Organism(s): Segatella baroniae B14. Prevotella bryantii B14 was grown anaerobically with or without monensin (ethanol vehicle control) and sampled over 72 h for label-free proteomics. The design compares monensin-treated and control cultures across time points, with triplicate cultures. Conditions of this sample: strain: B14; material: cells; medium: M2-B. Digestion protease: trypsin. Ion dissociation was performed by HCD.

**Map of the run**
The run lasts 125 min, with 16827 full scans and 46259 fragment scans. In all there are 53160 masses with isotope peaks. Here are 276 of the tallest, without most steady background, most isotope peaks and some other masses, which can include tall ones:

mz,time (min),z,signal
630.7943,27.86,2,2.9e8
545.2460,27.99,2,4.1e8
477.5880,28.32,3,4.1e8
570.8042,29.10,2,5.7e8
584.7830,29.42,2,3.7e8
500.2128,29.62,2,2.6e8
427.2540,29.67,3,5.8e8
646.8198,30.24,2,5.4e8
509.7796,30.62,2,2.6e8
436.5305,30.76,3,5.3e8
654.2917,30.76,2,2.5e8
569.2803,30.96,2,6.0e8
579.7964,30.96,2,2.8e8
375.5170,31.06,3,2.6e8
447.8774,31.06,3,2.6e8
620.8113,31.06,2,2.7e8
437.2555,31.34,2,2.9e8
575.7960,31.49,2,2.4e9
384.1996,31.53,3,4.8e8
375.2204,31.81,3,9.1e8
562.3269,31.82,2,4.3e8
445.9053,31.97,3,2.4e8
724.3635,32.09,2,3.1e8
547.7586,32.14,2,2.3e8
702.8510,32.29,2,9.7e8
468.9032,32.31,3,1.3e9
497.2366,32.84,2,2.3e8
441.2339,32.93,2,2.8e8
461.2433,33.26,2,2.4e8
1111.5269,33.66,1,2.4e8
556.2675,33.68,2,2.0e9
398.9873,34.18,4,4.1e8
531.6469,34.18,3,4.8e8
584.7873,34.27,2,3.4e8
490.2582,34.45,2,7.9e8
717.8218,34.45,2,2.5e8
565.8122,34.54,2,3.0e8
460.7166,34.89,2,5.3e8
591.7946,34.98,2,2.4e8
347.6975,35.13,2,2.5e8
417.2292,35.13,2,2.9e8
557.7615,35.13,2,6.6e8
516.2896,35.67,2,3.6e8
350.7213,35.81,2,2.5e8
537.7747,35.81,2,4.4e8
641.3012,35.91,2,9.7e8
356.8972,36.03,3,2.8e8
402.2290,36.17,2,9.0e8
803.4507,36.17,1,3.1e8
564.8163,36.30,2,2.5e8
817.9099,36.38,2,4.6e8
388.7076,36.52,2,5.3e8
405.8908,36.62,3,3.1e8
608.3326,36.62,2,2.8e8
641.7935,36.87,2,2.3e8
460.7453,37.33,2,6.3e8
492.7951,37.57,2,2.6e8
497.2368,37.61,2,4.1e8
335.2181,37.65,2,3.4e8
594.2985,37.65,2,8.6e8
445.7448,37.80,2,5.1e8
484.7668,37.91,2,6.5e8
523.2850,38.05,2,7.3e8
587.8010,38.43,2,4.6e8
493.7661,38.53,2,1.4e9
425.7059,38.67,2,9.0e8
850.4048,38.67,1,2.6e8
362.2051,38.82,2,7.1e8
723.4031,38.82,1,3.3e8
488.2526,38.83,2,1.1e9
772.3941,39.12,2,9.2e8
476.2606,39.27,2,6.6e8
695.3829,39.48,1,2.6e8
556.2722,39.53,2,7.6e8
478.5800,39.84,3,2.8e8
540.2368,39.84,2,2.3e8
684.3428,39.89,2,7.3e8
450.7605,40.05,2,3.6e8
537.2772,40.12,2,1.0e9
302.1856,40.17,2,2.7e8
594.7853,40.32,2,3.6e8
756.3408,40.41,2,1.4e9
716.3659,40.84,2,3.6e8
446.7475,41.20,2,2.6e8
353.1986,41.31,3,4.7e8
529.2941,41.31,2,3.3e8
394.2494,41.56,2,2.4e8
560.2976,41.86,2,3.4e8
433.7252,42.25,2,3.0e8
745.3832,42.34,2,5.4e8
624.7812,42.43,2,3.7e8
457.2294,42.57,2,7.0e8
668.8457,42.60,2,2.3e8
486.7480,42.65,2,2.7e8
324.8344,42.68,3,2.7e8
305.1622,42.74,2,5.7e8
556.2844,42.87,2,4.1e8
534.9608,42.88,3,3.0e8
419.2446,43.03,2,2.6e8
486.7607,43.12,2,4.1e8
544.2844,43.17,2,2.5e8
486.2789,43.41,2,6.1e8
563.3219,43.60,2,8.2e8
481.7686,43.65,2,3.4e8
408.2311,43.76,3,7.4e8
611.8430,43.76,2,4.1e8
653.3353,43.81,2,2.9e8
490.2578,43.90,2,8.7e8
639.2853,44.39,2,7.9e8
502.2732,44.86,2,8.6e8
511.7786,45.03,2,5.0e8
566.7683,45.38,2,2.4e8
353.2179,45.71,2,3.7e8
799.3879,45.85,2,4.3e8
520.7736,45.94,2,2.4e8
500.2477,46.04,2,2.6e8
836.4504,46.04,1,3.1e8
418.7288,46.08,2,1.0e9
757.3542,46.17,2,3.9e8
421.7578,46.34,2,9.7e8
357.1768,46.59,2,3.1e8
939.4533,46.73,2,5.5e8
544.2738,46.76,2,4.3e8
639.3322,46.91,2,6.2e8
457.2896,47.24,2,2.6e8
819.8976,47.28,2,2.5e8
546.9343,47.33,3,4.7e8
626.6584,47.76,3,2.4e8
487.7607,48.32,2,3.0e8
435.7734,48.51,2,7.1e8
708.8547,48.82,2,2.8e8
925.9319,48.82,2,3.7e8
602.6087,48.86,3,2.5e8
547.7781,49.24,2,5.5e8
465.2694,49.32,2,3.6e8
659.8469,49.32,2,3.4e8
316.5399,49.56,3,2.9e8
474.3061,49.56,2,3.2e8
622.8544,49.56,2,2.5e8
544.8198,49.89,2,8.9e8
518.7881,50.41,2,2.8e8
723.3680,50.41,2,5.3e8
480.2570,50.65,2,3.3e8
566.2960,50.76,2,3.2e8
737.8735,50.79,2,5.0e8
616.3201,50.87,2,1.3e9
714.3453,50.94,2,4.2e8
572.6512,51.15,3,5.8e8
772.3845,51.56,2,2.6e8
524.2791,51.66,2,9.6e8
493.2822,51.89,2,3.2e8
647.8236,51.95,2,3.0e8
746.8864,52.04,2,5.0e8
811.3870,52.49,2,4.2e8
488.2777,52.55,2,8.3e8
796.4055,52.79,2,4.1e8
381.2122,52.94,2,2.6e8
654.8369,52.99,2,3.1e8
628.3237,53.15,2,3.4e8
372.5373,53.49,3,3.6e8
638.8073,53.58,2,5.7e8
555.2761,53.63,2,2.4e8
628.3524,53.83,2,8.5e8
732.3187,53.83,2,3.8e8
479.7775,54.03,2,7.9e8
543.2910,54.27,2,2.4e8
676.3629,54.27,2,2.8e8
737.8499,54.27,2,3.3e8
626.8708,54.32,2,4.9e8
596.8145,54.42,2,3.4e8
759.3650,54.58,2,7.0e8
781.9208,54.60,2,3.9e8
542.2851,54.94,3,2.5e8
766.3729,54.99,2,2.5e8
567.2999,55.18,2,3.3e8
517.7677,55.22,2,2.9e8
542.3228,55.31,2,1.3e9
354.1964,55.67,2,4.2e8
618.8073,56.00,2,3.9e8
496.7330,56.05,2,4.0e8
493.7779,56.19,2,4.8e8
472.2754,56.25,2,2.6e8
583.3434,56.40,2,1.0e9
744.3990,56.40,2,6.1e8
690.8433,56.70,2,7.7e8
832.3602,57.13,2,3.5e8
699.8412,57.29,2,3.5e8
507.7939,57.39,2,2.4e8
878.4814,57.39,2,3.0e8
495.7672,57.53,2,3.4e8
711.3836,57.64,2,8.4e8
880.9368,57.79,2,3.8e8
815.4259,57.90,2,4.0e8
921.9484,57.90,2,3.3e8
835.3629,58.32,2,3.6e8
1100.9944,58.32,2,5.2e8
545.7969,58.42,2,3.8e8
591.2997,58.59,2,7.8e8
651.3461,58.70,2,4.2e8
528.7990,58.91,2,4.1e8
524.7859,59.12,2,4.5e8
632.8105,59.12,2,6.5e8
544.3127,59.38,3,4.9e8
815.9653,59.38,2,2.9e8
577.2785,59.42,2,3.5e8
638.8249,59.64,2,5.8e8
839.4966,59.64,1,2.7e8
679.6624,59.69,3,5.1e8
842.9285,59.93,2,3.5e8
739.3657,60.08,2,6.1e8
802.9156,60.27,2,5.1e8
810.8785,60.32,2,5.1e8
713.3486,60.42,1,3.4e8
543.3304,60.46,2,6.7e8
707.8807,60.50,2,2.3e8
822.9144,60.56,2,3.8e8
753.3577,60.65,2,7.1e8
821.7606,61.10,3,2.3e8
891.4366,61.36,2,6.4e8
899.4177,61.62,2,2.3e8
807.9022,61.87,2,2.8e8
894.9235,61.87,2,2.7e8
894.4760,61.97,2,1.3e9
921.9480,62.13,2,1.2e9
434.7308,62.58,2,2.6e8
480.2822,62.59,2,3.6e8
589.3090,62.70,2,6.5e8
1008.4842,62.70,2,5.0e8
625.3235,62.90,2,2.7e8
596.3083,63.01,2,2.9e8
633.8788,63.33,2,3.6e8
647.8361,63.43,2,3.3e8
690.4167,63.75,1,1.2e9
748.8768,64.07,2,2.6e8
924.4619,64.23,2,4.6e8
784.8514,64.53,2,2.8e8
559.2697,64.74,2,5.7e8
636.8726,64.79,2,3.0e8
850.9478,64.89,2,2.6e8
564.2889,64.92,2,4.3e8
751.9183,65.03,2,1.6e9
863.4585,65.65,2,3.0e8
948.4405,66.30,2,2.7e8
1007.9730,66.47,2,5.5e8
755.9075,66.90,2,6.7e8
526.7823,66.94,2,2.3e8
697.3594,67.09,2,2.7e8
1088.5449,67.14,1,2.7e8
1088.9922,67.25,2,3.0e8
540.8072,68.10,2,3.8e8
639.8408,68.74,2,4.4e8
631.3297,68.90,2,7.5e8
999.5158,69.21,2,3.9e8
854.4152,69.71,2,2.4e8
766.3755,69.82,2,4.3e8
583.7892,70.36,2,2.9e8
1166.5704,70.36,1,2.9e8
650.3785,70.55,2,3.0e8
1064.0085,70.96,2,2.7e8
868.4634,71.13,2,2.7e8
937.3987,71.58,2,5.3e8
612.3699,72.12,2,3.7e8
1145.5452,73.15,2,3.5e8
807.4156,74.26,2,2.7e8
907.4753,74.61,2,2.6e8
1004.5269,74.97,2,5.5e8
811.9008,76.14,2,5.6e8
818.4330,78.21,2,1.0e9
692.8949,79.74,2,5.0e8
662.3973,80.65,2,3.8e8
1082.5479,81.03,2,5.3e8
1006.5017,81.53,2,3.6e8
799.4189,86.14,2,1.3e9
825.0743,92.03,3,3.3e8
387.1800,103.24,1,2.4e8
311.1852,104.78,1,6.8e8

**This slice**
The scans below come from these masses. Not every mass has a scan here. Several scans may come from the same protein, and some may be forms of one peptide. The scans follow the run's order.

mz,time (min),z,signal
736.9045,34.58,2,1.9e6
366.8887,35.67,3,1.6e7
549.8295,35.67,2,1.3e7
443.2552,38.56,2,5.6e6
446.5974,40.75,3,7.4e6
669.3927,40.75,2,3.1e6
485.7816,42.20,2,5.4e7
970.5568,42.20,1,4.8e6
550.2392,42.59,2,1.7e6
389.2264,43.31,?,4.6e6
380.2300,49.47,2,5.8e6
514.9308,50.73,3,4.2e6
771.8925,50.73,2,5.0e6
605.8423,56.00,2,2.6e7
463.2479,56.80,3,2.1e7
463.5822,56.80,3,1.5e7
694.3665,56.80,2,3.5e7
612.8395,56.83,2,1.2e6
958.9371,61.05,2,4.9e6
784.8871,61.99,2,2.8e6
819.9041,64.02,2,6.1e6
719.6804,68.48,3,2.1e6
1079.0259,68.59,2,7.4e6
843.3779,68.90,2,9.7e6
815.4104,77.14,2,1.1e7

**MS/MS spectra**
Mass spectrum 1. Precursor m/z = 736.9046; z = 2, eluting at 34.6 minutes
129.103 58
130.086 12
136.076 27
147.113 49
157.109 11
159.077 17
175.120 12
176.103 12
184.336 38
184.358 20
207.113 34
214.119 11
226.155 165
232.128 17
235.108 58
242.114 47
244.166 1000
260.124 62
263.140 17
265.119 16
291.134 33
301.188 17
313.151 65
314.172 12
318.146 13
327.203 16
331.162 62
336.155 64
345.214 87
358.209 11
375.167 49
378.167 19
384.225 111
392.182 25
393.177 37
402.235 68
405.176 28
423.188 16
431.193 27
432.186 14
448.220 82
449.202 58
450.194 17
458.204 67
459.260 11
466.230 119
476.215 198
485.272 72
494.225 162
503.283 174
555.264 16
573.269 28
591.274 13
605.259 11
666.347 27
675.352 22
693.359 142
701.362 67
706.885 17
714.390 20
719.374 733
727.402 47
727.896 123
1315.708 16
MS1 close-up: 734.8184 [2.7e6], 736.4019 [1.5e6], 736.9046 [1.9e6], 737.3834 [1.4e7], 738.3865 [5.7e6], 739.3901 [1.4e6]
Annotation: 157.109 y1-H2O, 175.120 y1, 727.402 prec-H2O 2+, 727.896 prec-NH3 2+, 1315.708 y13
Leading candidate: RPQQASLTVASTGR selected as M+1 (confidence 40%)

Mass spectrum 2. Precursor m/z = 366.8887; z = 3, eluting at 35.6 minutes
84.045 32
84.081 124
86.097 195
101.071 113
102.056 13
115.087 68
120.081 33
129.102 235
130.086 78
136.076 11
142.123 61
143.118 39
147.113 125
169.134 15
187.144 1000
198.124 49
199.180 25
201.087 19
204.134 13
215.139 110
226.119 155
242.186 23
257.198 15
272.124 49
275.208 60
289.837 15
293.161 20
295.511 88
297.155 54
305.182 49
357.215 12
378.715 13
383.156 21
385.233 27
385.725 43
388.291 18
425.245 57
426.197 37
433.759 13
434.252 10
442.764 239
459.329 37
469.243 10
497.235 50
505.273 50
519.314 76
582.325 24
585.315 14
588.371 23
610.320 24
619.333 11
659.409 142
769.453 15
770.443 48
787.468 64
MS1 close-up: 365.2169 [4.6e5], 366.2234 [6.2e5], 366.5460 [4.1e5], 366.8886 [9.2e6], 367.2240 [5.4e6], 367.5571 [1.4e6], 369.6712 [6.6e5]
Annotation: 84.045 Imm-E-H2O, 84.081 Imm-K-NH3, 86.097 Imm-L/I, 101.071 Imm-Q, 102.056 Imm-E, 129.102 y1-H2O, 130.086 y1-NH3, 147.113 y1, 187.144 a2, 198.124 int(PQ-CO), 201.087 int(AE), 215.139 b2, 226.119 int(PQ), 242.186 int(LK), 257.198 y2-H2O, 272.124 int(AEA), 275.208 y2, 295.511 y8 3+, 297.155 int(PQA), 385.233 y7-H2O 2+, 385.725 y7-NH3 2+, 388.291 y3, 426.197 int(PQAE), 433.759 y8-H2O 2+, 434.252 y8-NH3 2+, 442.764 y8 2+, 459.329 y4, 497.235 int(PQAEA), 588.371 y5, 610.320 int(PQAEAL), 659.409 y6, 769.453 y7-H2O, 770.443 y7-NH3, 787.468 y7
Leading candidate: TIPQAEALKK (confidence 99%)

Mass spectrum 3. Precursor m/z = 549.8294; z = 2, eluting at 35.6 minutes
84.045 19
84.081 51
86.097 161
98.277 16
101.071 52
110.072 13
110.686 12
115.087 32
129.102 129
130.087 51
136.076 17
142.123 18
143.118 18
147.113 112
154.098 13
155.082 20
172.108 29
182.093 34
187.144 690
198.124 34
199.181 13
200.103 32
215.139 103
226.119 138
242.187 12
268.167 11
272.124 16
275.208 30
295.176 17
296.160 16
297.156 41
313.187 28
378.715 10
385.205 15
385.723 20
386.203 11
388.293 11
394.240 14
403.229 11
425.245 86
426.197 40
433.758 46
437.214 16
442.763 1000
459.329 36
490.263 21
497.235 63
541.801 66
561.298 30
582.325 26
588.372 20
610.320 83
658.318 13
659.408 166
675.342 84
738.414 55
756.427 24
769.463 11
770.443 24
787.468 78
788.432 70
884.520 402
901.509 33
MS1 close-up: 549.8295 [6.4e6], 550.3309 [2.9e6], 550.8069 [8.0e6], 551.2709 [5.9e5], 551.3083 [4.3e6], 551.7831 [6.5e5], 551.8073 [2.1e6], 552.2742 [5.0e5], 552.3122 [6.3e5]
Same neutral mass as scan 2, at another charge and at about the same time. Shared peaks include that scan's y1, y2, y3, y4, y5, y6, y7 and y8 2+.
Annotation: 84.045 Imm-E-H2O, 84.081 Imm-K-NH3, 86.097 Imm-L/I, 101.071 Imm-Q, 129.102 y1-H2O, 130.087 y1-NH3, 147.113 y1, 172.108 int(QA-CO), 187.144 a2, 198.124 int(PQ-CO), 200.103 int(QA), 215.139 b2, 226.119 int(PQ), 242.187 int(LK), 272.124 int(AEA), 275.208 y2, 297.156 int(PQA), 385.723 y7-NH3 2+, 388.293 y3, 394.240 y7 2+, 426.197 int(PQAE), 433.758 y8-H2O 2+, 442.763 y8 2+, 459.329 y4, 497.235 int(PQAEA), 588.372 y5, 610.320 int(PQAEAL), 659.408 y6, 769.463 y7-H2O, 770.443 y7-NH3, 787.468 y7, 884.520 y8
Leading candidate: TIPQAEALKK (confidence 99%)

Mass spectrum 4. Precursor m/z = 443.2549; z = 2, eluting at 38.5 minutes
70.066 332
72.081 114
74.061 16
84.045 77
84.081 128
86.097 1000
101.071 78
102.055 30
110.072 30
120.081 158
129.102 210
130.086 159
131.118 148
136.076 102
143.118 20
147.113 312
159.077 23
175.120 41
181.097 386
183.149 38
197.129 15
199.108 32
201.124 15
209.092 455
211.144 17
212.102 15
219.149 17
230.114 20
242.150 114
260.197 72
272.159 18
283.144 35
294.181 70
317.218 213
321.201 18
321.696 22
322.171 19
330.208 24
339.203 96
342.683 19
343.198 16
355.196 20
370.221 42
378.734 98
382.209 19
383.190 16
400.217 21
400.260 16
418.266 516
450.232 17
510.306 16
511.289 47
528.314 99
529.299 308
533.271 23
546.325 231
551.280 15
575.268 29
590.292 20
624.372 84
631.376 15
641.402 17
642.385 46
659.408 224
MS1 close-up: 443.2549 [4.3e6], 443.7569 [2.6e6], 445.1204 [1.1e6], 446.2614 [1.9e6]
Annotation: 70.066 Imm-P, 74.061 Imm-T, 84.045 Imm-E-H2O, 84.081 Imm-K-NH3, 86.097 Imm-L/I, 101.071 Imm-Q, 102.055 a1, 129.102 y1-H2O, 130.086 y1-NH3, 147.113 y1, 159.077 int(TG), 183.149 int(PL-CO), 199.108 a2, 201.124 y4-NH3 2+, 209.092 b2-H2O, 211.144 int(PL), 212.102 int(QT-H2O), 230.114 int(QT), 242.150 int(LQ), 260.197 y2, 272.159 int(TGL), 317.218 y3, 321.201 y6-H2O 2+, 321.696 y6-NH3 2+, 330.208 y6 2+, 339.203 int(PLQ), 343.198 int(LQT), 370.221 y7-NH3 2+, 378.734 y7 2+, 400.217 int(LQTG), 418.266 y4, 450.232 b4-H2O, 528.314 y5-H2O, 529.299 y5-NH3, 546.325 y5, 551.280 b5-H2O, 641.402 y6-H2O, 642.385 y6-NH3, 659.408 y6
Leading candidate: EPLQTGLK (confidence 99%)

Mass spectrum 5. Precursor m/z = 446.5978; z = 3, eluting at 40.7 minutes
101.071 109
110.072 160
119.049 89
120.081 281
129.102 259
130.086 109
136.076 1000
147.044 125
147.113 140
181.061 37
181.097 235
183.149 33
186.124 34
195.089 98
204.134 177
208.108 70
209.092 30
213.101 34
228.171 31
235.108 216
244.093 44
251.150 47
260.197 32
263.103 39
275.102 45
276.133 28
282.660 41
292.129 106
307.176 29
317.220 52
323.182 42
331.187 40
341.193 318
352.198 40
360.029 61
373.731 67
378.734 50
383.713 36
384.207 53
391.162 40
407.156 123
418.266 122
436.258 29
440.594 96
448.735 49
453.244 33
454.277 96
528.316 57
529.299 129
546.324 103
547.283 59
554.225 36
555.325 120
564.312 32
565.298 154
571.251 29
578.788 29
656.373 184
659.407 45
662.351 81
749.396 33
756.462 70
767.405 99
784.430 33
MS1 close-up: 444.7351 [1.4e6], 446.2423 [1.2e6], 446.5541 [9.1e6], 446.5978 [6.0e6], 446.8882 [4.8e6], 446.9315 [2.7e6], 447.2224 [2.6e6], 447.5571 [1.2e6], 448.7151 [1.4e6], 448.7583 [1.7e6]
Relative to scan 4, this peptide measures about 452.28 Da heavier. The peaks in common include that scan's y1, y2, y3, y4, y5, y6 and y7 2+.
Annotation: 101.071 a1, 129.102 y1-H2O, 130.086 y1-NH3, 147.113 y1, 208.108 b2-H2O, 209.092 b2-NH3, 260.197 y2, 282.660 b5-H2O 2+, 307.176 b3-H2O, 317.220 y3, 331.187 b6-H2O 2+, 378.734 y7 2+, 418.266 y4, 436.258 b4-NH3, 440.594 prec-H2O 3+, 528.316 y5-H2O, 529.299 y5-NH3, 546.324 y5, 564.312 b5-H2O, 565.298 b5-NH3, 659.407 y6, 662.351 b6-NH3, 756.462 y7
Leading candidate: QPVKEPLQTGLK (confidence 99%)
Probable second peptide in the scan: YQDFQTTIHGK (3+, m/z 446.55): 204.134 y2, 292.129 b2, 341.193 y3, 407.156 b3, 454.277 y4, 554.225 b4, 555.325 y5, 656.373 y6, 784.430 y7

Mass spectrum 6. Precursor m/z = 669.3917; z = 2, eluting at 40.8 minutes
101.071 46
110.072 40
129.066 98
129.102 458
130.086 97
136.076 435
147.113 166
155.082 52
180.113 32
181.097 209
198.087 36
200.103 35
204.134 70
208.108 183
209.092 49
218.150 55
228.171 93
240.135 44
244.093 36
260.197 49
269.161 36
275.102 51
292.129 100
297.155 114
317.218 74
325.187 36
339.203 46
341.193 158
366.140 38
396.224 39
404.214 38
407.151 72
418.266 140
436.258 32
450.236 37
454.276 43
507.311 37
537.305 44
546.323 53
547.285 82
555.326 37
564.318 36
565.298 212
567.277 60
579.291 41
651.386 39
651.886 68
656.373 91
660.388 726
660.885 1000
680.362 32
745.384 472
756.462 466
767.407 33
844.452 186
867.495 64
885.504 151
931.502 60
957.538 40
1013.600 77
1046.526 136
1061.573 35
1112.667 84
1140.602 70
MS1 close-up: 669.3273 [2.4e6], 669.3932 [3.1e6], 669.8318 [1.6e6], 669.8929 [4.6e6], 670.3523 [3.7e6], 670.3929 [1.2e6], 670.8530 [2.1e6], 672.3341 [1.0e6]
Same neutral mass as scan 5, in a different charge state and at about the same time. Shared peaks include scan 5's y1, y2, y3, y4, y5 and y7.
Annotation: 101.071 a1, 129.102 y1-H2O, 130.086 y1-NH3, 147.113 y1, 208.108 b2-H2O, 209.092 b2-NH3, 228.171 int(VK), 260.197 y2, 317.218 y3, 325.187 b3, 339.203 int(PLQ), 418.266 y4, 436.258 b4-NH3, 546.323 y5, 564.318 b5-H2O, 565.298 b5-NH3, 660.388 prec-H2O 2+, 660.885 prec-NH3 2+, 756.462 y7, 867.495 y8-H2O, 885.504 y8, 1013.600 y9, 1112.667 y10
Leading candidate: QPVKEPLQTGLK (confidence 99%)

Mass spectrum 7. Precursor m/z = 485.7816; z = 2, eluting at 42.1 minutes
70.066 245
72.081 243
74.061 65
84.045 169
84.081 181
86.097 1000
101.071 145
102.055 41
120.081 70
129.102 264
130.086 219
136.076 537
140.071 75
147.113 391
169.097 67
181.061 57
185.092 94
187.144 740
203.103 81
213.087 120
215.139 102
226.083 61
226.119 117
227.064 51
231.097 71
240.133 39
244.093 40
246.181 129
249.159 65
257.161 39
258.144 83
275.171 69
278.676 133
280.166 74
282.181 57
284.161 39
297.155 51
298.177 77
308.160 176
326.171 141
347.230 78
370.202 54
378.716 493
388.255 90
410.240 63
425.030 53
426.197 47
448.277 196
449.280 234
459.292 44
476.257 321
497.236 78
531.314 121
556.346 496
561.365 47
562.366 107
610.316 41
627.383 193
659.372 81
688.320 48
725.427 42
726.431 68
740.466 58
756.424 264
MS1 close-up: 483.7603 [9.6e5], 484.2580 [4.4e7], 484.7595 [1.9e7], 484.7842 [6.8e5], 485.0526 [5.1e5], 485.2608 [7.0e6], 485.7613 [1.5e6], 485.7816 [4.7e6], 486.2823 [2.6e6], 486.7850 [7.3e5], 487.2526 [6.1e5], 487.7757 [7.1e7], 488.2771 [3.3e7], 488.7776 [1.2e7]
Annotation: 70.066 Imm-P, 74.061 Imm-T, 84.045 Imm-E-H2O, 84.081 Imm-K-NH3, 86.097 Imm-L/I, 101.071 Imm-Q, 102.055 a1, 129.102 y1-H2O, 130.086 y1-NH3, 147.113 y1, 203.103 a2, 213.087 b2-H2O, 231.097 b2, 240.133 int(APA), 257.161 y2-H2O, 258.144 y2-NH3, 275.171 y2, 278.676 y5 2+, 282.181 int(IAP), 326.171 b3-H2O, 388.255 y3, 410.240 int(PALQ), 459.292 y4, 556.346 y5, 627.383 y6, 740.466 y7
Leading candidate: ETIAPALQK (confidence 90%)

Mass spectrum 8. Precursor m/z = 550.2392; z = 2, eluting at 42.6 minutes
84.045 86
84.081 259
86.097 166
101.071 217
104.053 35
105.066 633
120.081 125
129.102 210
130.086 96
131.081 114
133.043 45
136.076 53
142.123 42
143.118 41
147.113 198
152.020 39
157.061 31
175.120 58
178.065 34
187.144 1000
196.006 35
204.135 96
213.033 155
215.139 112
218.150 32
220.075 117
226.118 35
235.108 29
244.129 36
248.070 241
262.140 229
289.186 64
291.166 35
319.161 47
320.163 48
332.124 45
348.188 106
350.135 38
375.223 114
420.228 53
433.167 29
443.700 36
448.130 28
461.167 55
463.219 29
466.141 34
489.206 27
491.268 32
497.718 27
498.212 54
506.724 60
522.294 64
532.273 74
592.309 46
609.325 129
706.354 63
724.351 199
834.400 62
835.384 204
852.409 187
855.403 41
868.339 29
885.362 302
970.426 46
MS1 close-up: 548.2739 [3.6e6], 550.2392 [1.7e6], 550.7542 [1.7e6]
Annotation: 84.045 Imm-Q-NH3, 84.081 Imm-K-NH3, 86.097 Imm-L/I, 101.071 Imm-Q, 120.081 Imm-F, 129.102 y1-H2O, 130.086 y1-NH3, 133.043 Imm-C(cam), 147.113 y1, 220.075 a2, 244.129 y2-H2O, 248.070 b2, 262.140 y2, 332.124 int(DSF-H2O), 350.135 int(DSF), 375.223 y3, 463.219 int(DSFL), 497.718 y8-H2O 2+, 498.212 y8-NH3 2+, 506.724 y8 2+, 522.294 y4, 609.325 y5, 724.351 y6, 834.400 y7-H2O, 835.384 y7-NH3, 852.409 y7
Leading candidate: SC[Carbamidomethyl]QDSFLDK (confidence 99%)

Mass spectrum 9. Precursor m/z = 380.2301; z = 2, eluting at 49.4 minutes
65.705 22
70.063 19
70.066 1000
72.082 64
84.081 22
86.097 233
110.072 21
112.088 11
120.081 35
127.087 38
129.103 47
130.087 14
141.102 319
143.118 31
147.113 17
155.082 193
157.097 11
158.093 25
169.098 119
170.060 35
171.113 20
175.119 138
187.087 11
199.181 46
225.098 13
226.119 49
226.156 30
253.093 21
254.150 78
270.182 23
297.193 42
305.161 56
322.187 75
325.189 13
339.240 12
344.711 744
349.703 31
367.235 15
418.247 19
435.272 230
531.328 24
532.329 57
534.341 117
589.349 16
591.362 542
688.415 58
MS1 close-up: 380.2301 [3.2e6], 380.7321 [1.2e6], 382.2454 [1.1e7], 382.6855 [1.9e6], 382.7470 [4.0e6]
Annotation: 70.066 Imm-P, 72.082 Imm-V, 86.097 Imm-L/I, 112.088 Imm-R-NH3, 120.081 Imm-F, 127.087 int(PG-CO), 129.103 int(GV-CO), 141.102 a2, 155.082 int(PG), 157.097 int(GV), 158.093 y1-NH3, 169.098 b2, 175.119 y1, 226.119 b3, 254.150 int(PGV), 270.182 int(GVI), 297.193 a4, 305.161 y2-NH3, 322.187 y2, 325.189 b4, 344.711 y6 2+, 367.235 int(PGVI), 418.247 y3-NH3, 435.272 y3, 534.341 y4, 591.362 y5, 688.415 y6
Leading candidate: APGVIFR (confidence 99%)

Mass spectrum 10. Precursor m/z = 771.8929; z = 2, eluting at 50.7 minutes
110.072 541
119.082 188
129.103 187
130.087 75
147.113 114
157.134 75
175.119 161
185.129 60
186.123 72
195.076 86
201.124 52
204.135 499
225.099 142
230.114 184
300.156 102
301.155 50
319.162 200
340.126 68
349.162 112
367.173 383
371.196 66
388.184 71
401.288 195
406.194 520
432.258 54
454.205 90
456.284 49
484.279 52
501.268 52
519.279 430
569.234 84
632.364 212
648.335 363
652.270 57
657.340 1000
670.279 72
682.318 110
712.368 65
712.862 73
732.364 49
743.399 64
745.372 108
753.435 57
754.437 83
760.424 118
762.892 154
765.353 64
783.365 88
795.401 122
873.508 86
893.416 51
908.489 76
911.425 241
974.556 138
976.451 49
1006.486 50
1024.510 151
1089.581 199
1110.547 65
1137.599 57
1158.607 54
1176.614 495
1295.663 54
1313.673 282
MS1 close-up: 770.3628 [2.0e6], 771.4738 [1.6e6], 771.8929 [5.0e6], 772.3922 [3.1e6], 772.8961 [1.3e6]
Annotation: 110.072 Imm-H, 129.103 y1-H2O, 130.087 y1-NH3, 147.113 y1, 186.123 y2-H2O, 201.124 int(LS), 204.135 y2, 225.099 int(HS), 230.114 b2, 301.155 y3-H2O, 319.162 y3, 340.126 int(HSD), 349.162 b3-H2O, 367.173 b3, 388.184 y4-H2O, 406.194 y4, 454.205 b4, 456.284 int(TLQI), 501.268 y5-H2O, 519.279 y5, 569.234 b5, 632.364 y6, 648.335 y12-H2O 2+, 652.270 b6-H2O, 657.340 y12 2+, 670.279 b6, 712.368 y13-H2O 2+, 712.862 y13-NH3 2+, 743.399 y7-NH3, 760.424 y7, 762.892 prec-H2O 2+, 765.353 b7-H2O, 783.365 b7, 873.508 y8, 893.416 b8-H2O, 911.425 b8, 974.556 y9, 1024.510 b9, 1089.581 y10, 1137.599 b10, 1158.607 y11-H2O, 1176.614 y11, 1295.663 y12-H2O, 1313.673 y12
Leading candidate: TQHSDTLQILSDGK (confidence 99%)

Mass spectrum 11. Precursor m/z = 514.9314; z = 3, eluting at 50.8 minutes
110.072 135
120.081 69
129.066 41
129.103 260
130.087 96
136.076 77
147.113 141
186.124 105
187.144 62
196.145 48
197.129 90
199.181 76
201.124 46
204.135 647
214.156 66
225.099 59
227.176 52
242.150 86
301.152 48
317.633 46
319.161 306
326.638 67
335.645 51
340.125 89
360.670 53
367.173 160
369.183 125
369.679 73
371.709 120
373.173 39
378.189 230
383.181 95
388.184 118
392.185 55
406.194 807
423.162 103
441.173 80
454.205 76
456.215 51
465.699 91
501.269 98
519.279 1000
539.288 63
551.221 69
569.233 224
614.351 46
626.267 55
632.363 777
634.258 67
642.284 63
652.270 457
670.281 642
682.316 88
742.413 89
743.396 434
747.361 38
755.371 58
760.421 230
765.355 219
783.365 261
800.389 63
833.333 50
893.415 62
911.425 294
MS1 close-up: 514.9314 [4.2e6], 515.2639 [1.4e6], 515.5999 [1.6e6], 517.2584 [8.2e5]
The same neutral mass as scan 10, at another charge and at about the same time. Shared peaks include scan 10's b8, y1, y2, y3, y4, y5, y6 and y7.
Annotation: 110.072 Imm-H, 129.103 y1-H2O, 130.087 y1-NH3, 147.113 y1, 186.124 y2-H2O, 199.181 int(IL-CO), 201.124 int(LS), 204.135 y2, 214.156 int(LQ-CO), 225.099 int(HS), 227.176 int(IL), 242.150 int(LQ), 301.152 y3-H2O, 319.161 y3, 326.638 b6-H2O 2+, 335.645 b6 2+, 340.125 int(HSD), 367.173 b3, 371.709 y7-H2O 2+, 373.173 int(LSDG), 383.181 b7-H2O 2+, 388.184 y4-H2O, 392.185 b7 2+, 406.194 y4, 441.173 int(HSDT), 454.205 b4, 456.215 b8 2+, 501.269 y5-H2O, 519.279 y5, 551.221 b5-H2O, 569.233 b5, 614.351 y6-H2O, 632.363 y6, 642.284 a6, 652.270 b6-H2O, 670.281 b6, 742.413 y7-H2O, 743.396 y7-NH3, 755.371 a7, 760.421 y7, 765.355 b7-H2O, 783.365 b7, 893.415 b8-H2O, 911.425 b8
Leading candidate: TQHSDTLQILSDGK (confidence 99%)

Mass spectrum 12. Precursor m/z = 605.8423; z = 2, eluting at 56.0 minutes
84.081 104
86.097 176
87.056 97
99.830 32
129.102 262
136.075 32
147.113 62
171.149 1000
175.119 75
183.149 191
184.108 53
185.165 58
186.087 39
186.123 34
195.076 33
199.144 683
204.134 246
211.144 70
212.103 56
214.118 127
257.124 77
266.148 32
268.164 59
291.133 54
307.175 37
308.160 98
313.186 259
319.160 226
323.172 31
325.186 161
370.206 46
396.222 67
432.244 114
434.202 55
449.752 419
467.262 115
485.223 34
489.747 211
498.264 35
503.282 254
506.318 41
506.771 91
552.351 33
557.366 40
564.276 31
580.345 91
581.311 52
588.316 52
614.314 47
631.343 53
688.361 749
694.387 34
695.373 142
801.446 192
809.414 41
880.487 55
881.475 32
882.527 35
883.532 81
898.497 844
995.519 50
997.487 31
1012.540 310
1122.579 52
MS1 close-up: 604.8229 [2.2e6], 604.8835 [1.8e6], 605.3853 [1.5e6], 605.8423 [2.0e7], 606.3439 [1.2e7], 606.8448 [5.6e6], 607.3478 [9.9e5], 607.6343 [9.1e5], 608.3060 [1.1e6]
Annotation: 84.081 Imm-K-NH3, 86.097 Imm-L/I, 87.056 Imm-N, 129.102 y1-H2O, 147.113 y1, 171.149 a2, 183.149 int(PI-CO), 184.108 int(NP-CO), 186.087 int(GQ), 186.123 y2-H2O, 199.144 b2, 204.134 y2, 211.144 int(PI), 212.103 int(NP), 214.118 int(VN), 257.124 int(GQA), 268.164 int(PIG), 313.186 b3, 319.160 y3, 325.186 int(NPI), 370.206 int(IGQA), 396.222 int(PIGQ), 432.244 y4, 449.752 y9 2+, 467.262 int(PIGQA), 498.264 y10-NH3 2+, 503.282 y5, 506.771 y10 2+, 552.351 a6, 580.345 b6, 614.314 y6-NH3, 631.343 y6, 688.361 y7, 801.446 y8, 880.487 y9-H2O, 881.475 y9-NH3, 898.497 y9, 995.519 y10-NH3, 1012.540 y10
Leading candidate: VVNPIGQAIDGK (confidence 99%)

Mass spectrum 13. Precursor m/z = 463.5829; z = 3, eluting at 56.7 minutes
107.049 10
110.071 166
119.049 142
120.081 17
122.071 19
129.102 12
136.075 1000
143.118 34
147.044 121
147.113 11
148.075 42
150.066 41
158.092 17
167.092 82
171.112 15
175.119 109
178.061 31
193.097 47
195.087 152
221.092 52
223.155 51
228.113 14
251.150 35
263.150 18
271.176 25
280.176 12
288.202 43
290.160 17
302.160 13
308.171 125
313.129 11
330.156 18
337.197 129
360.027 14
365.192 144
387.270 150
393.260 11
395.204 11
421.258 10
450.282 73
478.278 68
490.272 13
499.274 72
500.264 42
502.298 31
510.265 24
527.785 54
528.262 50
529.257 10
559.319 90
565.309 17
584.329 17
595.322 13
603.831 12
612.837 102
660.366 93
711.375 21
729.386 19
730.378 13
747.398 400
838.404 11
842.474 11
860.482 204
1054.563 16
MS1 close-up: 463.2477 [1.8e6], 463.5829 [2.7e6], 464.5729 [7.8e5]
Annotation: 110.071 Imm-H, 136.075 Imm-Y, 143.118 int(GL-CO), 158.092 y1-NH3, 167.092 int(GH-CO), 171.112 int(GL), 175.119 y1, 193.097 a2, 195.087 int(GH), 221.092 b2, 223.155 int(HI-CO), 251.150 int(HI), 271.176 y2-NH3, 288.202 y2, 308.171 int(LGH), 365.192 int(GLGH), 387.270 y3, 395.204 int(GHIS), 421.258 int(LGHI), 490.272 y9-H2O 2+, 499.274 y9 2+, 502.298 y4, 527.785 y10 2+, 559.319 y5, 584.329 y11 2+, 603.831 y12-H2O 2+, 612.837 y12 2+, 660.366 y6, 729.386 y7-H2O, 730.378 y7-NH3, 747.398 y7, 842.474 y8-H2O, 860.482 y8, 1054.563 y10
Leading candidate: YGLGHISTGDVLR selected as M+1 (confidence 99%)

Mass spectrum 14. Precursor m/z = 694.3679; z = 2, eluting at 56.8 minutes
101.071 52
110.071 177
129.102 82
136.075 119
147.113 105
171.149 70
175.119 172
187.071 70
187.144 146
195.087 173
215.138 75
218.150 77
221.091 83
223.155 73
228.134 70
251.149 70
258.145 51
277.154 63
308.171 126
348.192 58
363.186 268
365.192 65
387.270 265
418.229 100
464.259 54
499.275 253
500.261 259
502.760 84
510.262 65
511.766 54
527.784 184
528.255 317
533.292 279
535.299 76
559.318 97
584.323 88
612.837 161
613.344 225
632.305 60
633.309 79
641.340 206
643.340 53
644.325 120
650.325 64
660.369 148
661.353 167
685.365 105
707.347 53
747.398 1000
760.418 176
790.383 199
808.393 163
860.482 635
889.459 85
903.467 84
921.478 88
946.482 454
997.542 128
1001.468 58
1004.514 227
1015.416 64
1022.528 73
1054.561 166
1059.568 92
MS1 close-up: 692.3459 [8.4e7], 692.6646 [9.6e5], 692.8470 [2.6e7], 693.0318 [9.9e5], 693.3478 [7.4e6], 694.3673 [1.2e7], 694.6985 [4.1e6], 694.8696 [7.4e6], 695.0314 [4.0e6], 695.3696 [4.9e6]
Annotation: 110.071 Imm-H, 136.075 Imm-Y, 175.119 y1, 195.087 int(GH), 221.091 b2, 223.155 int(HI-CO), 228.134 int(GLG), 251.149 int(HI), 308.171 int(LGH), 365.192 int(GLGH), 387.270 y3, 499.275 y9 2+, 500.261 a5, 527.784 y10 2+, 528.255 b5, 559.318 y5, 584.323 y11 2+, 612.837 y12 2+, 613.344 a6, 641.340 b6, 643.340 y6-NH3, 660.369 y6, 685.365 prec-H2O 2+, 747.398 y7, 860.482 y8, 997.542 y9, 1001.468 b10, 1054.561 y10
Leading candidate: YGLGHISTGDVLR (confidence 99%)

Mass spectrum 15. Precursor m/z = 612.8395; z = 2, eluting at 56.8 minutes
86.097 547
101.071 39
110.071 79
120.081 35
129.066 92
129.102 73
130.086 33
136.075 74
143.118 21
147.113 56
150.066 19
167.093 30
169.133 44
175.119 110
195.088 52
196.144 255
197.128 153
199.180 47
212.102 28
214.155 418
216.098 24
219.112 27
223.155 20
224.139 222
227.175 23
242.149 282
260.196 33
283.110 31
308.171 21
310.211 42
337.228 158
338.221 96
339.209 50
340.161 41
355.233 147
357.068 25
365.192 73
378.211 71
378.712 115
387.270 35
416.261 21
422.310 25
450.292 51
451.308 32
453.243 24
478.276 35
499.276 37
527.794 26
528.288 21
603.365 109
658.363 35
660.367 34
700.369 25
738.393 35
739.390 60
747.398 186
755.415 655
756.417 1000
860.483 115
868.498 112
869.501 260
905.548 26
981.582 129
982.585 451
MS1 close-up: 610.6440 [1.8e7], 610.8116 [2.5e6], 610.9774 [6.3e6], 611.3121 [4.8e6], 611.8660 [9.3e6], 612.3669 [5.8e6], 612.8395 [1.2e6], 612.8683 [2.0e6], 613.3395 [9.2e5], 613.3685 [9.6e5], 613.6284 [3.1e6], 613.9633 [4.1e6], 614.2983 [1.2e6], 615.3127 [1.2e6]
Against scan 14, this peptide measures about 163.06 Da lighter. The peaks in common include scan 14's y1, y3, y6, y7, y8 and y9 2+. Shifted by that mass: scan 14's b5 to 365.192 (b4 here), b6 to 478.276 (b5 here).
Annotation: 86.097 Imm-L/I, 110.071 Imm-H, 143.118 a2, 175.119 y1, 365.192 b4, 387.270 y3, 478.276 b5, 499.276 y9 2+, 660.367 y6, 747.398 y7, 860.483 y8
Leading candidate: GLGHISTGDVLR (confidence 85%)

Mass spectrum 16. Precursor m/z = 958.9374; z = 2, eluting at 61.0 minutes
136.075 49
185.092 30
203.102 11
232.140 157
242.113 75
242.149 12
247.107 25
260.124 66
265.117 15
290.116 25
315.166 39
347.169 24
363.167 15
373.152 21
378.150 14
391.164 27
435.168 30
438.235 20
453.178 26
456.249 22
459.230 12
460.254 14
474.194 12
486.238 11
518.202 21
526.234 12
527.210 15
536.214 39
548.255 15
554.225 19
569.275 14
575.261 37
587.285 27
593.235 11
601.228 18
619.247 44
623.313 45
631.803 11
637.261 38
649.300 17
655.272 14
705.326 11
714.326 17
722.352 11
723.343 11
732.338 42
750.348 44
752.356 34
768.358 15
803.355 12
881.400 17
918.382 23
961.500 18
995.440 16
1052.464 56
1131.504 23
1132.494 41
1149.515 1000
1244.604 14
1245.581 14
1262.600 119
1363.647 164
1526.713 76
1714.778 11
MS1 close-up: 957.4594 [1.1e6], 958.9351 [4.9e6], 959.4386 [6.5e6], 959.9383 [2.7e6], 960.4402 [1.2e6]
Annotation: 136.075 Imm-Y, 185.092 b2-H2O, 203.102 b2, 232.140 y2, 242.113 b3-H2O, 247.107 int(YT-H2O), 260.124 b3, 265.117 int(YT), 290.116 int(TGM), 347.169 y3, 363.167 a4, 373.152 b4-H2O, 391.164 b4, 453.178 int(TGMY), 460.254 y4, 526.234 a5, 527.210 int(PGNEE), 536.214 b5-H2O, 554.225 b5, 575.261 y10 2+, 623.313 y5, 631.803 y11 2+, 637.261 b6-H2O, 655.272 b6, 750.348 b7-H2O, 752.356 y6, 768.358 b7, 881.400 y7, 995.440 y8, 1052.464 y9, 1131.504 y10-H2O, 1132.494 y10-NH3, 1149.515 y10, 1245.581 y11-NH3, 1262.600 y11, 1363.647 y12, 1526.713 y13, 1714.778 y15
Leading candidate: TTGMYTLPGNEEYIDGR (confidence 99%)

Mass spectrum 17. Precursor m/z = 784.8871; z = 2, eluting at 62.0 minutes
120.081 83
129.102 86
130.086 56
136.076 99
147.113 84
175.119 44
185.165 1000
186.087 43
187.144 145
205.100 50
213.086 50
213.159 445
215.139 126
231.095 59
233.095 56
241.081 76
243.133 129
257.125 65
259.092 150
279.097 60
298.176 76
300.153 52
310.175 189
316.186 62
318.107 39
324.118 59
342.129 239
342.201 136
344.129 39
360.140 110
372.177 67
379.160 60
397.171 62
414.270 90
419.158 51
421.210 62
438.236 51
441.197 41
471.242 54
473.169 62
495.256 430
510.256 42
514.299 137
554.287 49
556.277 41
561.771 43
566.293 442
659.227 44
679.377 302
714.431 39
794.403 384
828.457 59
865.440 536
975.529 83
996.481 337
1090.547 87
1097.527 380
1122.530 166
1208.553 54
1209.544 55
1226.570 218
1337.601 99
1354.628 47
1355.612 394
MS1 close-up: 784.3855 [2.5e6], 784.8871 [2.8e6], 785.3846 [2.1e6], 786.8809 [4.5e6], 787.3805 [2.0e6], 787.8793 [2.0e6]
Annotation: 129.102 y1-H2O, 130.086 y1-NH3, 136.076 Imm-Y, 147.113 y1, 185.165 a2, 186.087 int(GQ), 205.100 int(TM-CO), 213.086 int(ET-H2O), 213.159 b2, 215.139 int(IE-CO), 231.095 int(ET), 233.095 int(TM), 241.081 int(EE-H2O), 243.133 int(IE), 257.125 int(AGQ), 259.092 int(EE), 300.153 int(ADI), 310.175 y2, 342.129 int(EET-H2O), 342.201 b3, 360.140 int(EET), 372.177 int(IEE), 419.158 int(TMAD), 421.210 y3-NH3, 438.236 y3, 471.242 b4, 495.256 y4, 554.287 b5-H2O, 566.293 y5, 679.377 y6, 794.403 y7, 865.440 y8, 996.481 y9, 1097.527 y10, 1208.553 y11-H2O, 1209.544 y11-NH3, 1226.570 y11, 1337.601 y12-H2O, 1355.612 y12
Leading candidate: VIEETMADIAGQYK selected as M+1 (confidence 99%)

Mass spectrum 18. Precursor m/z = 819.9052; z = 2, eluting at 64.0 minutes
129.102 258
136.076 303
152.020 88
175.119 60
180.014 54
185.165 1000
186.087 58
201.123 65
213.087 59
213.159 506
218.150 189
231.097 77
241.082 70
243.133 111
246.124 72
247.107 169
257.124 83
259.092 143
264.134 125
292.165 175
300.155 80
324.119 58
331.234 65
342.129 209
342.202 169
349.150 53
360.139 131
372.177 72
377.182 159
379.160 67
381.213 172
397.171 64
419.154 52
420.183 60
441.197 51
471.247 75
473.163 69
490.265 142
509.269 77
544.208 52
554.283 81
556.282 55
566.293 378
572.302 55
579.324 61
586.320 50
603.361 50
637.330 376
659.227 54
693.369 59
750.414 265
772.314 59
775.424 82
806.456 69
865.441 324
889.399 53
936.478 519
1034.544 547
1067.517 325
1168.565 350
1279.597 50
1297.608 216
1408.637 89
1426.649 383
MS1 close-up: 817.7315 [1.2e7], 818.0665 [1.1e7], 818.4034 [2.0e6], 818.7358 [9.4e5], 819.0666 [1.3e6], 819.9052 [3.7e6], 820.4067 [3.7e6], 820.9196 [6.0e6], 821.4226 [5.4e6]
Annotation: 136.076 Imm-Y, 185.165 a2, 186.087 int(GQ), 201.123 y2-NH3, 213.087 int(ET-H2O), 213.159 b2, 218.150 y2, 231.097 int(ET), 241.082 int(EE-H2O), 243.133 int(IE), 257.124 int(AGQ), 259.092 int(EE), 292.165 int(YK), 300.155 int(ADI), 342.129 int(EET-H2O), 342.202 b3, 349.150 int(GQY), 360.139 int(EET), 372.177 int(IEE), 381.213 y3, 471.247 b4, 509.269 y4, 554.283 b5-H2O, 566.293 y5, 637.330 y6, 750.414 y7, 865.441 y8, 889.399 b8, 936.478 y9, 1067.517 y10, 1168.565 y11, 1279.597 y12-H2O, 1297.608 y12, 1408.637 y13-H2O, 1426.649 y13
Leading candidate: VIEETMADIAGQYKA (confidence 99%)

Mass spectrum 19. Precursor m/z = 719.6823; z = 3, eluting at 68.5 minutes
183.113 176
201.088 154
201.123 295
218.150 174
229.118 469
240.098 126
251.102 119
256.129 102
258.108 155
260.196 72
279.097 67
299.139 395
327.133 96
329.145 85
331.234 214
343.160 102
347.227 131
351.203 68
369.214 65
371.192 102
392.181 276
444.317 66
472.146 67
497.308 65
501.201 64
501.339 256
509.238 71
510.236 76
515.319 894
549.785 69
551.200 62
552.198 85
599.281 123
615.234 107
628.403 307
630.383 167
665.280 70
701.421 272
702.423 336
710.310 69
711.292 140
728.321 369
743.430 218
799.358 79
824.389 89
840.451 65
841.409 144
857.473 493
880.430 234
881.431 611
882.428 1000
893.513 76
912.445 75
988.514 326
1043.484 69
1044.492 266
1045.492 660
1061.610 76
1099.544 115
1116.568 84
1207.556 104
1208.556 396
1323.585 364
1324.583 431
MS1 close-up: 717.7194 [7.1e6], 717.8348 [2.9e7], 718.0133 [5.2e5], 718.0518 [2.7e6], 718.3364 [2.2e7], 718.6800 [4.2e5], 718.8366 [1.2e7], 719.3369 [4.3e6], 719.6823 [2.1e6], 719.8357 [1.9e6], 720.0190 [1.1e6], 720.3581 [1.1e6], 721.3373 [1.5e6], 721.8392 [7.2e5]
Annotation: 201.123 y4-NH3 2+, 256.129 int(PAS), 260.196 y2, 329.145 int(AEQ), 343.160 b3, 347.227 y3, 369.214 int(LPAS), 371.192 int(QEI), 497.308 y5-H2O, 515.319 y5, 549.785 y10-H2O 2+, 599.281 b5, 628.403 y6, 710.310 b6-H2O, 711.292 b6-NH3, 728.321 b6, 743.430 y7, 824.389 b7-NH3, 840.451 y8-NH3, 841.409 b7, 857.473 y8, 912.445 b8, 988.514 y9, 1099.544 y10-NH3, 1116.568 y10
Leading candidate: INDQQEIAEQMNDLPASLK (confidence 90%)

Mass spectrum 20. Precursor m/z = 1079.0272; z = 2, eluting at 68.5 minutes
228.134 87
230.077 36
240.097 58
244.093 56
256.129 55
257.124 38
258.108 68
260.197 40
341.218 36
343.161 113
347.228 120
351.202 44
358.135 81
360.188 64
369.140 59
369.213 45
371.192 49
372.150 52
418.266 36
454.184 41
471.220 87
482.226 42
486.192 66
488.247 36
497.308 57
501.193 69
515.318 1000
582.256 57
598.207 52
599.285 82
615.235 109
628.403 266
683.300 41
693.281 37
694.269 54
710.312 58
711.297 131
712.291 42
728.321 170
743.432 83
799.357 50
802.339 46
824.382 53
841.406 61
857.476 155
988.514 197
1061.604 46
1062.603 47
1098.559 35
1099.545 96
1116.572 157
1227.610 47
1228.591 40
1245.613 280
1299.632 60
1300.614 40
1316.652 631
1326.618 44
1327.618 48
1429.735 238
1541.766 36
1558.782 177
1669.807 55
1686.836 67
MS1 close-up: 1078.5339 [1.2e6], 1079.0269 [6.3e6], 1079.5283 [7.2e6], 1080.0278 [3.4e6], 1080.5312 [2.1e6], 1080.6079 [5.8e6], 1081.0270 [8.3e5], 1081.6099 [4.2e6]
Same neutral mass as scan 19, at another charge and at about the same time. Shared peaks include that scan's y2, y3, y5, y6, y7, y8, y9 and y10.
Annotation: 228.134 b2, 230.077 int(ND), 240.097 int(QE-H2O), 244.093 int(DQ), 256.129 int(PAS), 257.124 int(QQ), 258.108 int(QE), 260.197 y2, 343.161 b3, 347.228 y3, 358.135 int(NDQ), 369.213 int(LPAS), 371.192 int(QEI), 372.150 int(DQQ), 418.266 y4, 471.220 b4, 486.192 int(NDQQ), 497.308 y5-H2O, 501.193 int(DQQE), 515.318 y5, 582.256 b5-NH3, 599.285 b5, 628.403 y6, 710.312 b6-H2O, 711.297 b6-NH3, 728.321 b6, 743.432 y7, 824.382 b7-NH3, 841.406 b7, 857.476 y8, 988.514 y9, 1098.559 y10-H2O, 1099.545 y10-NH3, 1116.572 y10, 1227.610 y11-H2O, 1228.591 y11-NH3, 1245.613 y11, 1299.632 y12-NH3, 1316.652 y12, 1429.735 y13, 1558.782 y14, 1669.807 y15-NH3, 1686.836 y15
Leading candidate: INDQQEIAEQMNDLPASLK (confidence 99%)

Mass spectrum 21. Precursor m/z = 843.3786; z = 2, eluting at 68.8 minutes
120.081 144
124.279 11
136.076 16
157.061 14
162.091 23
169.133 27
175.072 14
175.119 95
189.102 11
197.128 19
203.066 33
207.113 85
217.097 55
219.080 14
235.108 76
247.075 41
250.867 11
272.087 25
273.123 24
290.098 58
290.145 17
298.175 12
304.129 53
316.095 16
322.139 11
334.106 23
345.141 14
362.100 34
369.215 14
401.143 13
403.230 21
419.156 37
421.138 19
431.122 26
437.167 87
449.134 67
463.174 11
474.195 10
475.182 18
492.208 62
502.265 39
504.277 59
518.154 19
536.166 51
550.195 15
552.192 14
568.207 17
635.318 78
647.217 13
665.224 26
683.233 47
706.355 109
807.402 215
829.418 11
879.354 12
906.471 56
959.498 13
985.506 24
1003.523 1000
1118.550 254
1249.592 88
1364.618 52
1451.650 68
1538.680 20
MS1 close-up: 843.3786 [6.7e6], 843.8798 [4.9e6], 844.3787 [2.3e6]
Annotation: 120.081 Imm-F, 157.061 int(SS-H2O), 169.133 int(PV-CO), 175.072 int(SS), 175.119 y1, 197.128 int(PV), 203.066 int(SD), 207.113 a2, 217.097 b2-H2O, 219.080 int(DM-CO), 235.108 b2, 247.075 int(DM), 272.087 int(SSD-H2O), 273.123 y2-NH3, 290.098 int(SSD), 290.145 y2, 298.175 int(PVT), 304.129 b3-H2O, 316.095 int(SDM-H2O), 322.139 b3, 334.106 int(SDM), 362.100 int(DMD), 369.215 int(PVTA), 403.230 y3, 419.156 b4-H2O, 421.138 int(SSDM), 437.167 b4, 449.134 int(SDMD), 502.265 y9 2+, 504.277 y4, 550.195 b5-H2O, 568.207 b5, 635.318 y5, 665.224 b6-H2O, 683.233 b6, 706.355 y6, 807.402 y7, 879.354 b8, 906.471 y8, 985.506 y9-H2O, 1003.523 y9, 1118.550 y10, 1249.592 y11, 1364.618 y12, 1451.650 y13, 1538.680 y14
Leading candidate: FSSDMDPVTAMTLDR (confidence 99%)

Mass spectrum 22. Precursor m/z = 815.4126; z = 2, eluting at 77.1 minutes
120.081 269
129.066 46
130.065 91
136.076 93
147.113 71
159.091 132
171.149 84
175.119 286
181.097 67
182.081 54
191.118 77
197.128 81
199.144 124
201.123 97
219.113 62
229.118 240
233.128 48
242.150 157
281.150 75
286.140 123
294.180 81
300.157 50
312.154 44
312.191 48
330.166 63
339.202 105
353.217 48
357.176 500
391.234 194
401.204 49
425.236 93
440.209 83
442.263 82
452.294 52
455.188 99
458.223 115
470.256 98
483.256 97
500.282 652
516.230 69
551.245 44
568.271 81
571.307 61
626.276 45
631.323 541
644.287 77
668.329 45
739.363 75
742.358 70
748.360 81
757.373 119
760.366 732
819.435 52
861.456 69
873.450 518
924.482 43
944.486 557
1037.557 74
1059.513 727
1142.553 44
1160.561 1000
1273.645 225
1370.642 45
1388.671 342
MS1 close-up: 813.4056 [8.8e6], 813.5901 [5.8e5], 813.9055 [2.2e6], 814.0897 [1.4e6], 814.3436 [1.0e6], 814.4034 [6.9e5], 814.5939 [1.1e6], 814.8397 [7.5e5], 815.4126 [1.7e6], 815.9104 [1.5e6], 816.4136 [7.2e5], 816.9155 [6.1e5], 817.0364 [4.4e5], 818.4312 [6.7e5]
Annotation: 129.066 b2, 175.119 y1, 201.123 int(ID-CO), 229.118 int(ID), 242.150 b3, 300.157 int(AID), 312.154 int(DLT-H2O), 330.166 int(DLT), 357.176 b4, 401.204 int(LTDA), 442.263 a5, 470.256 b5, 483.256 y4-NH3, 500.282 y4, 571.307 b6, 631.323 y5, 668.329 b7-H2O, 739.363 b8-H2O, 742.358 y6-H2O, 757.373 b8, 760.366 y6, 873.450 y7, 944.486 y8, 1059.513 y9, 1142.553 y10-H2O, 1160.561 y10, 1273.645 y11, 1388.671 y12
Leading candidate: GAIDLTDAIEMPLDR (confidence 99%)

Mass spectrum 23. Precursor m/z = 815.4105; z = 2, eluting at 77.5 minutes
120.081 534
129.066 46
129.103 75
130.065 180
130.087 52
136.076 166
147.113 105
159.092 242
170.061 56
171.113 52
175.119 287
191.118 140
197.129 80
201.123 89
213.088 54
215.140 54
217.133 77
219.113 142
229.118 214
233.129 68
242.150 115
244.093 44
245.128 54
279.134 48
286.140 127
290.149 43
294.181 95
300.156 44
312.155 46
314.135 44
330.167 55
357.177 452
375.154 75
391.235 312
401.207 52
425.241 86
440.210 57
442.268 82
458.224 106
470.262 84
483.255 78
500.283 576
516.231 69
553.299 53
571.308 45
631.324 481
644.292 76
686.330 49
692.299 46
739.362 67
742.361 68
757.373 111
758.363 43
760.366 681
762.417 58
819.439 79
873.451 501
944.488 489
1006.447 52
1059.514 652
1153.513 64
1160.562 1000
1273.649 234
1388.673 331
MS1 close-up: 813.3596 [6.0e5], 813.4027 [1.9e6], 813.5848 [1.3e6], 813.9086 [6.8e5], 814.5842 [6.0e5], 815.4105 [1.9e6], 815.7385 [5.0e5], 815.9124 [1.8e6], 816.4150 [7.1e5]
Same precursor as scan 22 and at about the same time. Shared peaks include that scan's y5, y6, y7, y8, y9, y10, y11 and y12.
Annotation: 129.066 b2, 175.119 y1, 197.129 int(LT-H2O), 201.123 int(ID-CO), 215.140 int(LT), 229.118 int(ID), 242.150 b3, 290.149 y2, 300.156 int(AID), 312.155 int(DLT-H2O), 330.167 int(DLT), 357.177 b4, 401.207 int(LTDA), 442.268 a5, 470.262 b5, 483.255 y4-NH3, 500.283 y4, 553.299 b6-H2O, 571.308 b6, 631.324 y5, 686.330 b7, 739.362 b8-H2O, 742.361 y6-H2O, 757.373 b8, 760.366 y6, 873.451 y7, 944.488 y8, 1059.514 y9, 1160.562 y10, 1273.649 y11, 1388.673 y12
Leading candidate: GAIDLTDAIEMPLDR (confidence 99%)

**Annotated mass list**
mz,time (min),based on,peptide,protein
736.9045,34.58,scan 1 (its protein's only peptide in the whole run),RPQQASLTVASTGR selected as M+1 (only a guess),"Bacterial alpha-L-rhamnosidase N-terminal domain-containing protein (D8DUA7), if the peptide is right (rests on one peptide)"
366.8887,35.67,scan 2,TIPQAEALKK,adk
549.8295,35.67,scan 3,TIPQAEALKK,adk
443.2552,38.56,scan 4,EPLQTGLK,ATP synthase subunit alpha (D8DY97)
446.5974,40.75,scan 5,QPVKEPLQTGLK,ATP synthase subunit alpha (D8DY97)
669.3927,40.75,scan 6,QPVKEPLQTGLK,ATP synthase subunit alpha (D8DY97)
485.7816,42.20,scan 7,ETIAPALQK,-
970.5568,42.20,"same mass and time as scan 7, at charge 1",ETIAPALQK,-
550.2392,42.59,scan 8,SC[Carbamidomethyl]QDSFLDK,ATP synthase subunit alpha (D8DY97)
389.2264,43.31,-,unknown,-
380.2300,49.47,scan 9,APGVIFR,ATP synthase subunit alpha (D8DY97)
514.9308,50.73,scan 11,TQHSDTLQILSDGK,ATP synthase subunit alpha (D8DY97)
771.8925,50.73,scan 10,TQHSDTLQILSDGK,ATP synthase subunit alpha (D8DY97)
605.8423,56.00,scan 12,VVNPIGQAIDGK,ATP synthase subunit alpha (D8DY97)
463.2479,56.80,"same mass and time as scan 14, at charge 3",YGLGHISTGDVLR,adk
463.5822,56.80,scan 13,YGLGHISTGDVLR selected as M+1,adk
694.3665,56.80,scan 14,YGLGHISTGDVLR,adk
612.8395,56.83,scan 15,GLGHISTGDVLR,adk
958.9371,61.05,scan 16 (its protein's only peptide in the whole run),TTGMYTLPGNEEYIDGR,Bacterial alpha-L-rhamnosidase N-terminal domain-containing protein (D8DUA7) (rests on one peptide)
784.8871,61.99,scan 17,VIEETMADIAGQYK selected as M+1,ATP synthase subunit alpha (D8DY97)
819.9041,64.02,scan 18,VIEETMADIAGQYKA,ATP synthase subunit alpha (D8DY97)
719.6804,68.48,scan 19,INDQQEIAEQMNDLPASLK,ATP synthase subunit alpha (D8DY97)
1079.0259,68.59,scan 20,INDQQEIAEQMNDLPASLK,ATP synthase subunit alpha (D8DY97)
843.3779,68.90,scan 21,FSSDMDPVTAMTLDR,ATP synthase subunit alpha (D8DY97)
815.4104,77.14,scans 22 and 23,GAIDLTDAIEMPLDR,ATP synthase subunit alpha (D8DY97)

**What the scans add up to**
- Scans 2, 3, 13, 14 and 15: 3 peptides of Adenylate kinase (adk, D8E029, Segatella baroniae). These scans cover residues 25-37 and 91-100 of its 192 residues.
- Scans 4, 5, 6, 8, 9, 10, 11, 12, 17, 18, 19, 20, 21, 22 and 23: 11 peptides of ATP synthase subunit alpha (atpA_1, D8DY97, Segatella baroniae). These scans cover residues 32-58, 60-78, 236-254, 348-362, 405-413, 416-429 and 437-451 of its 451 residues.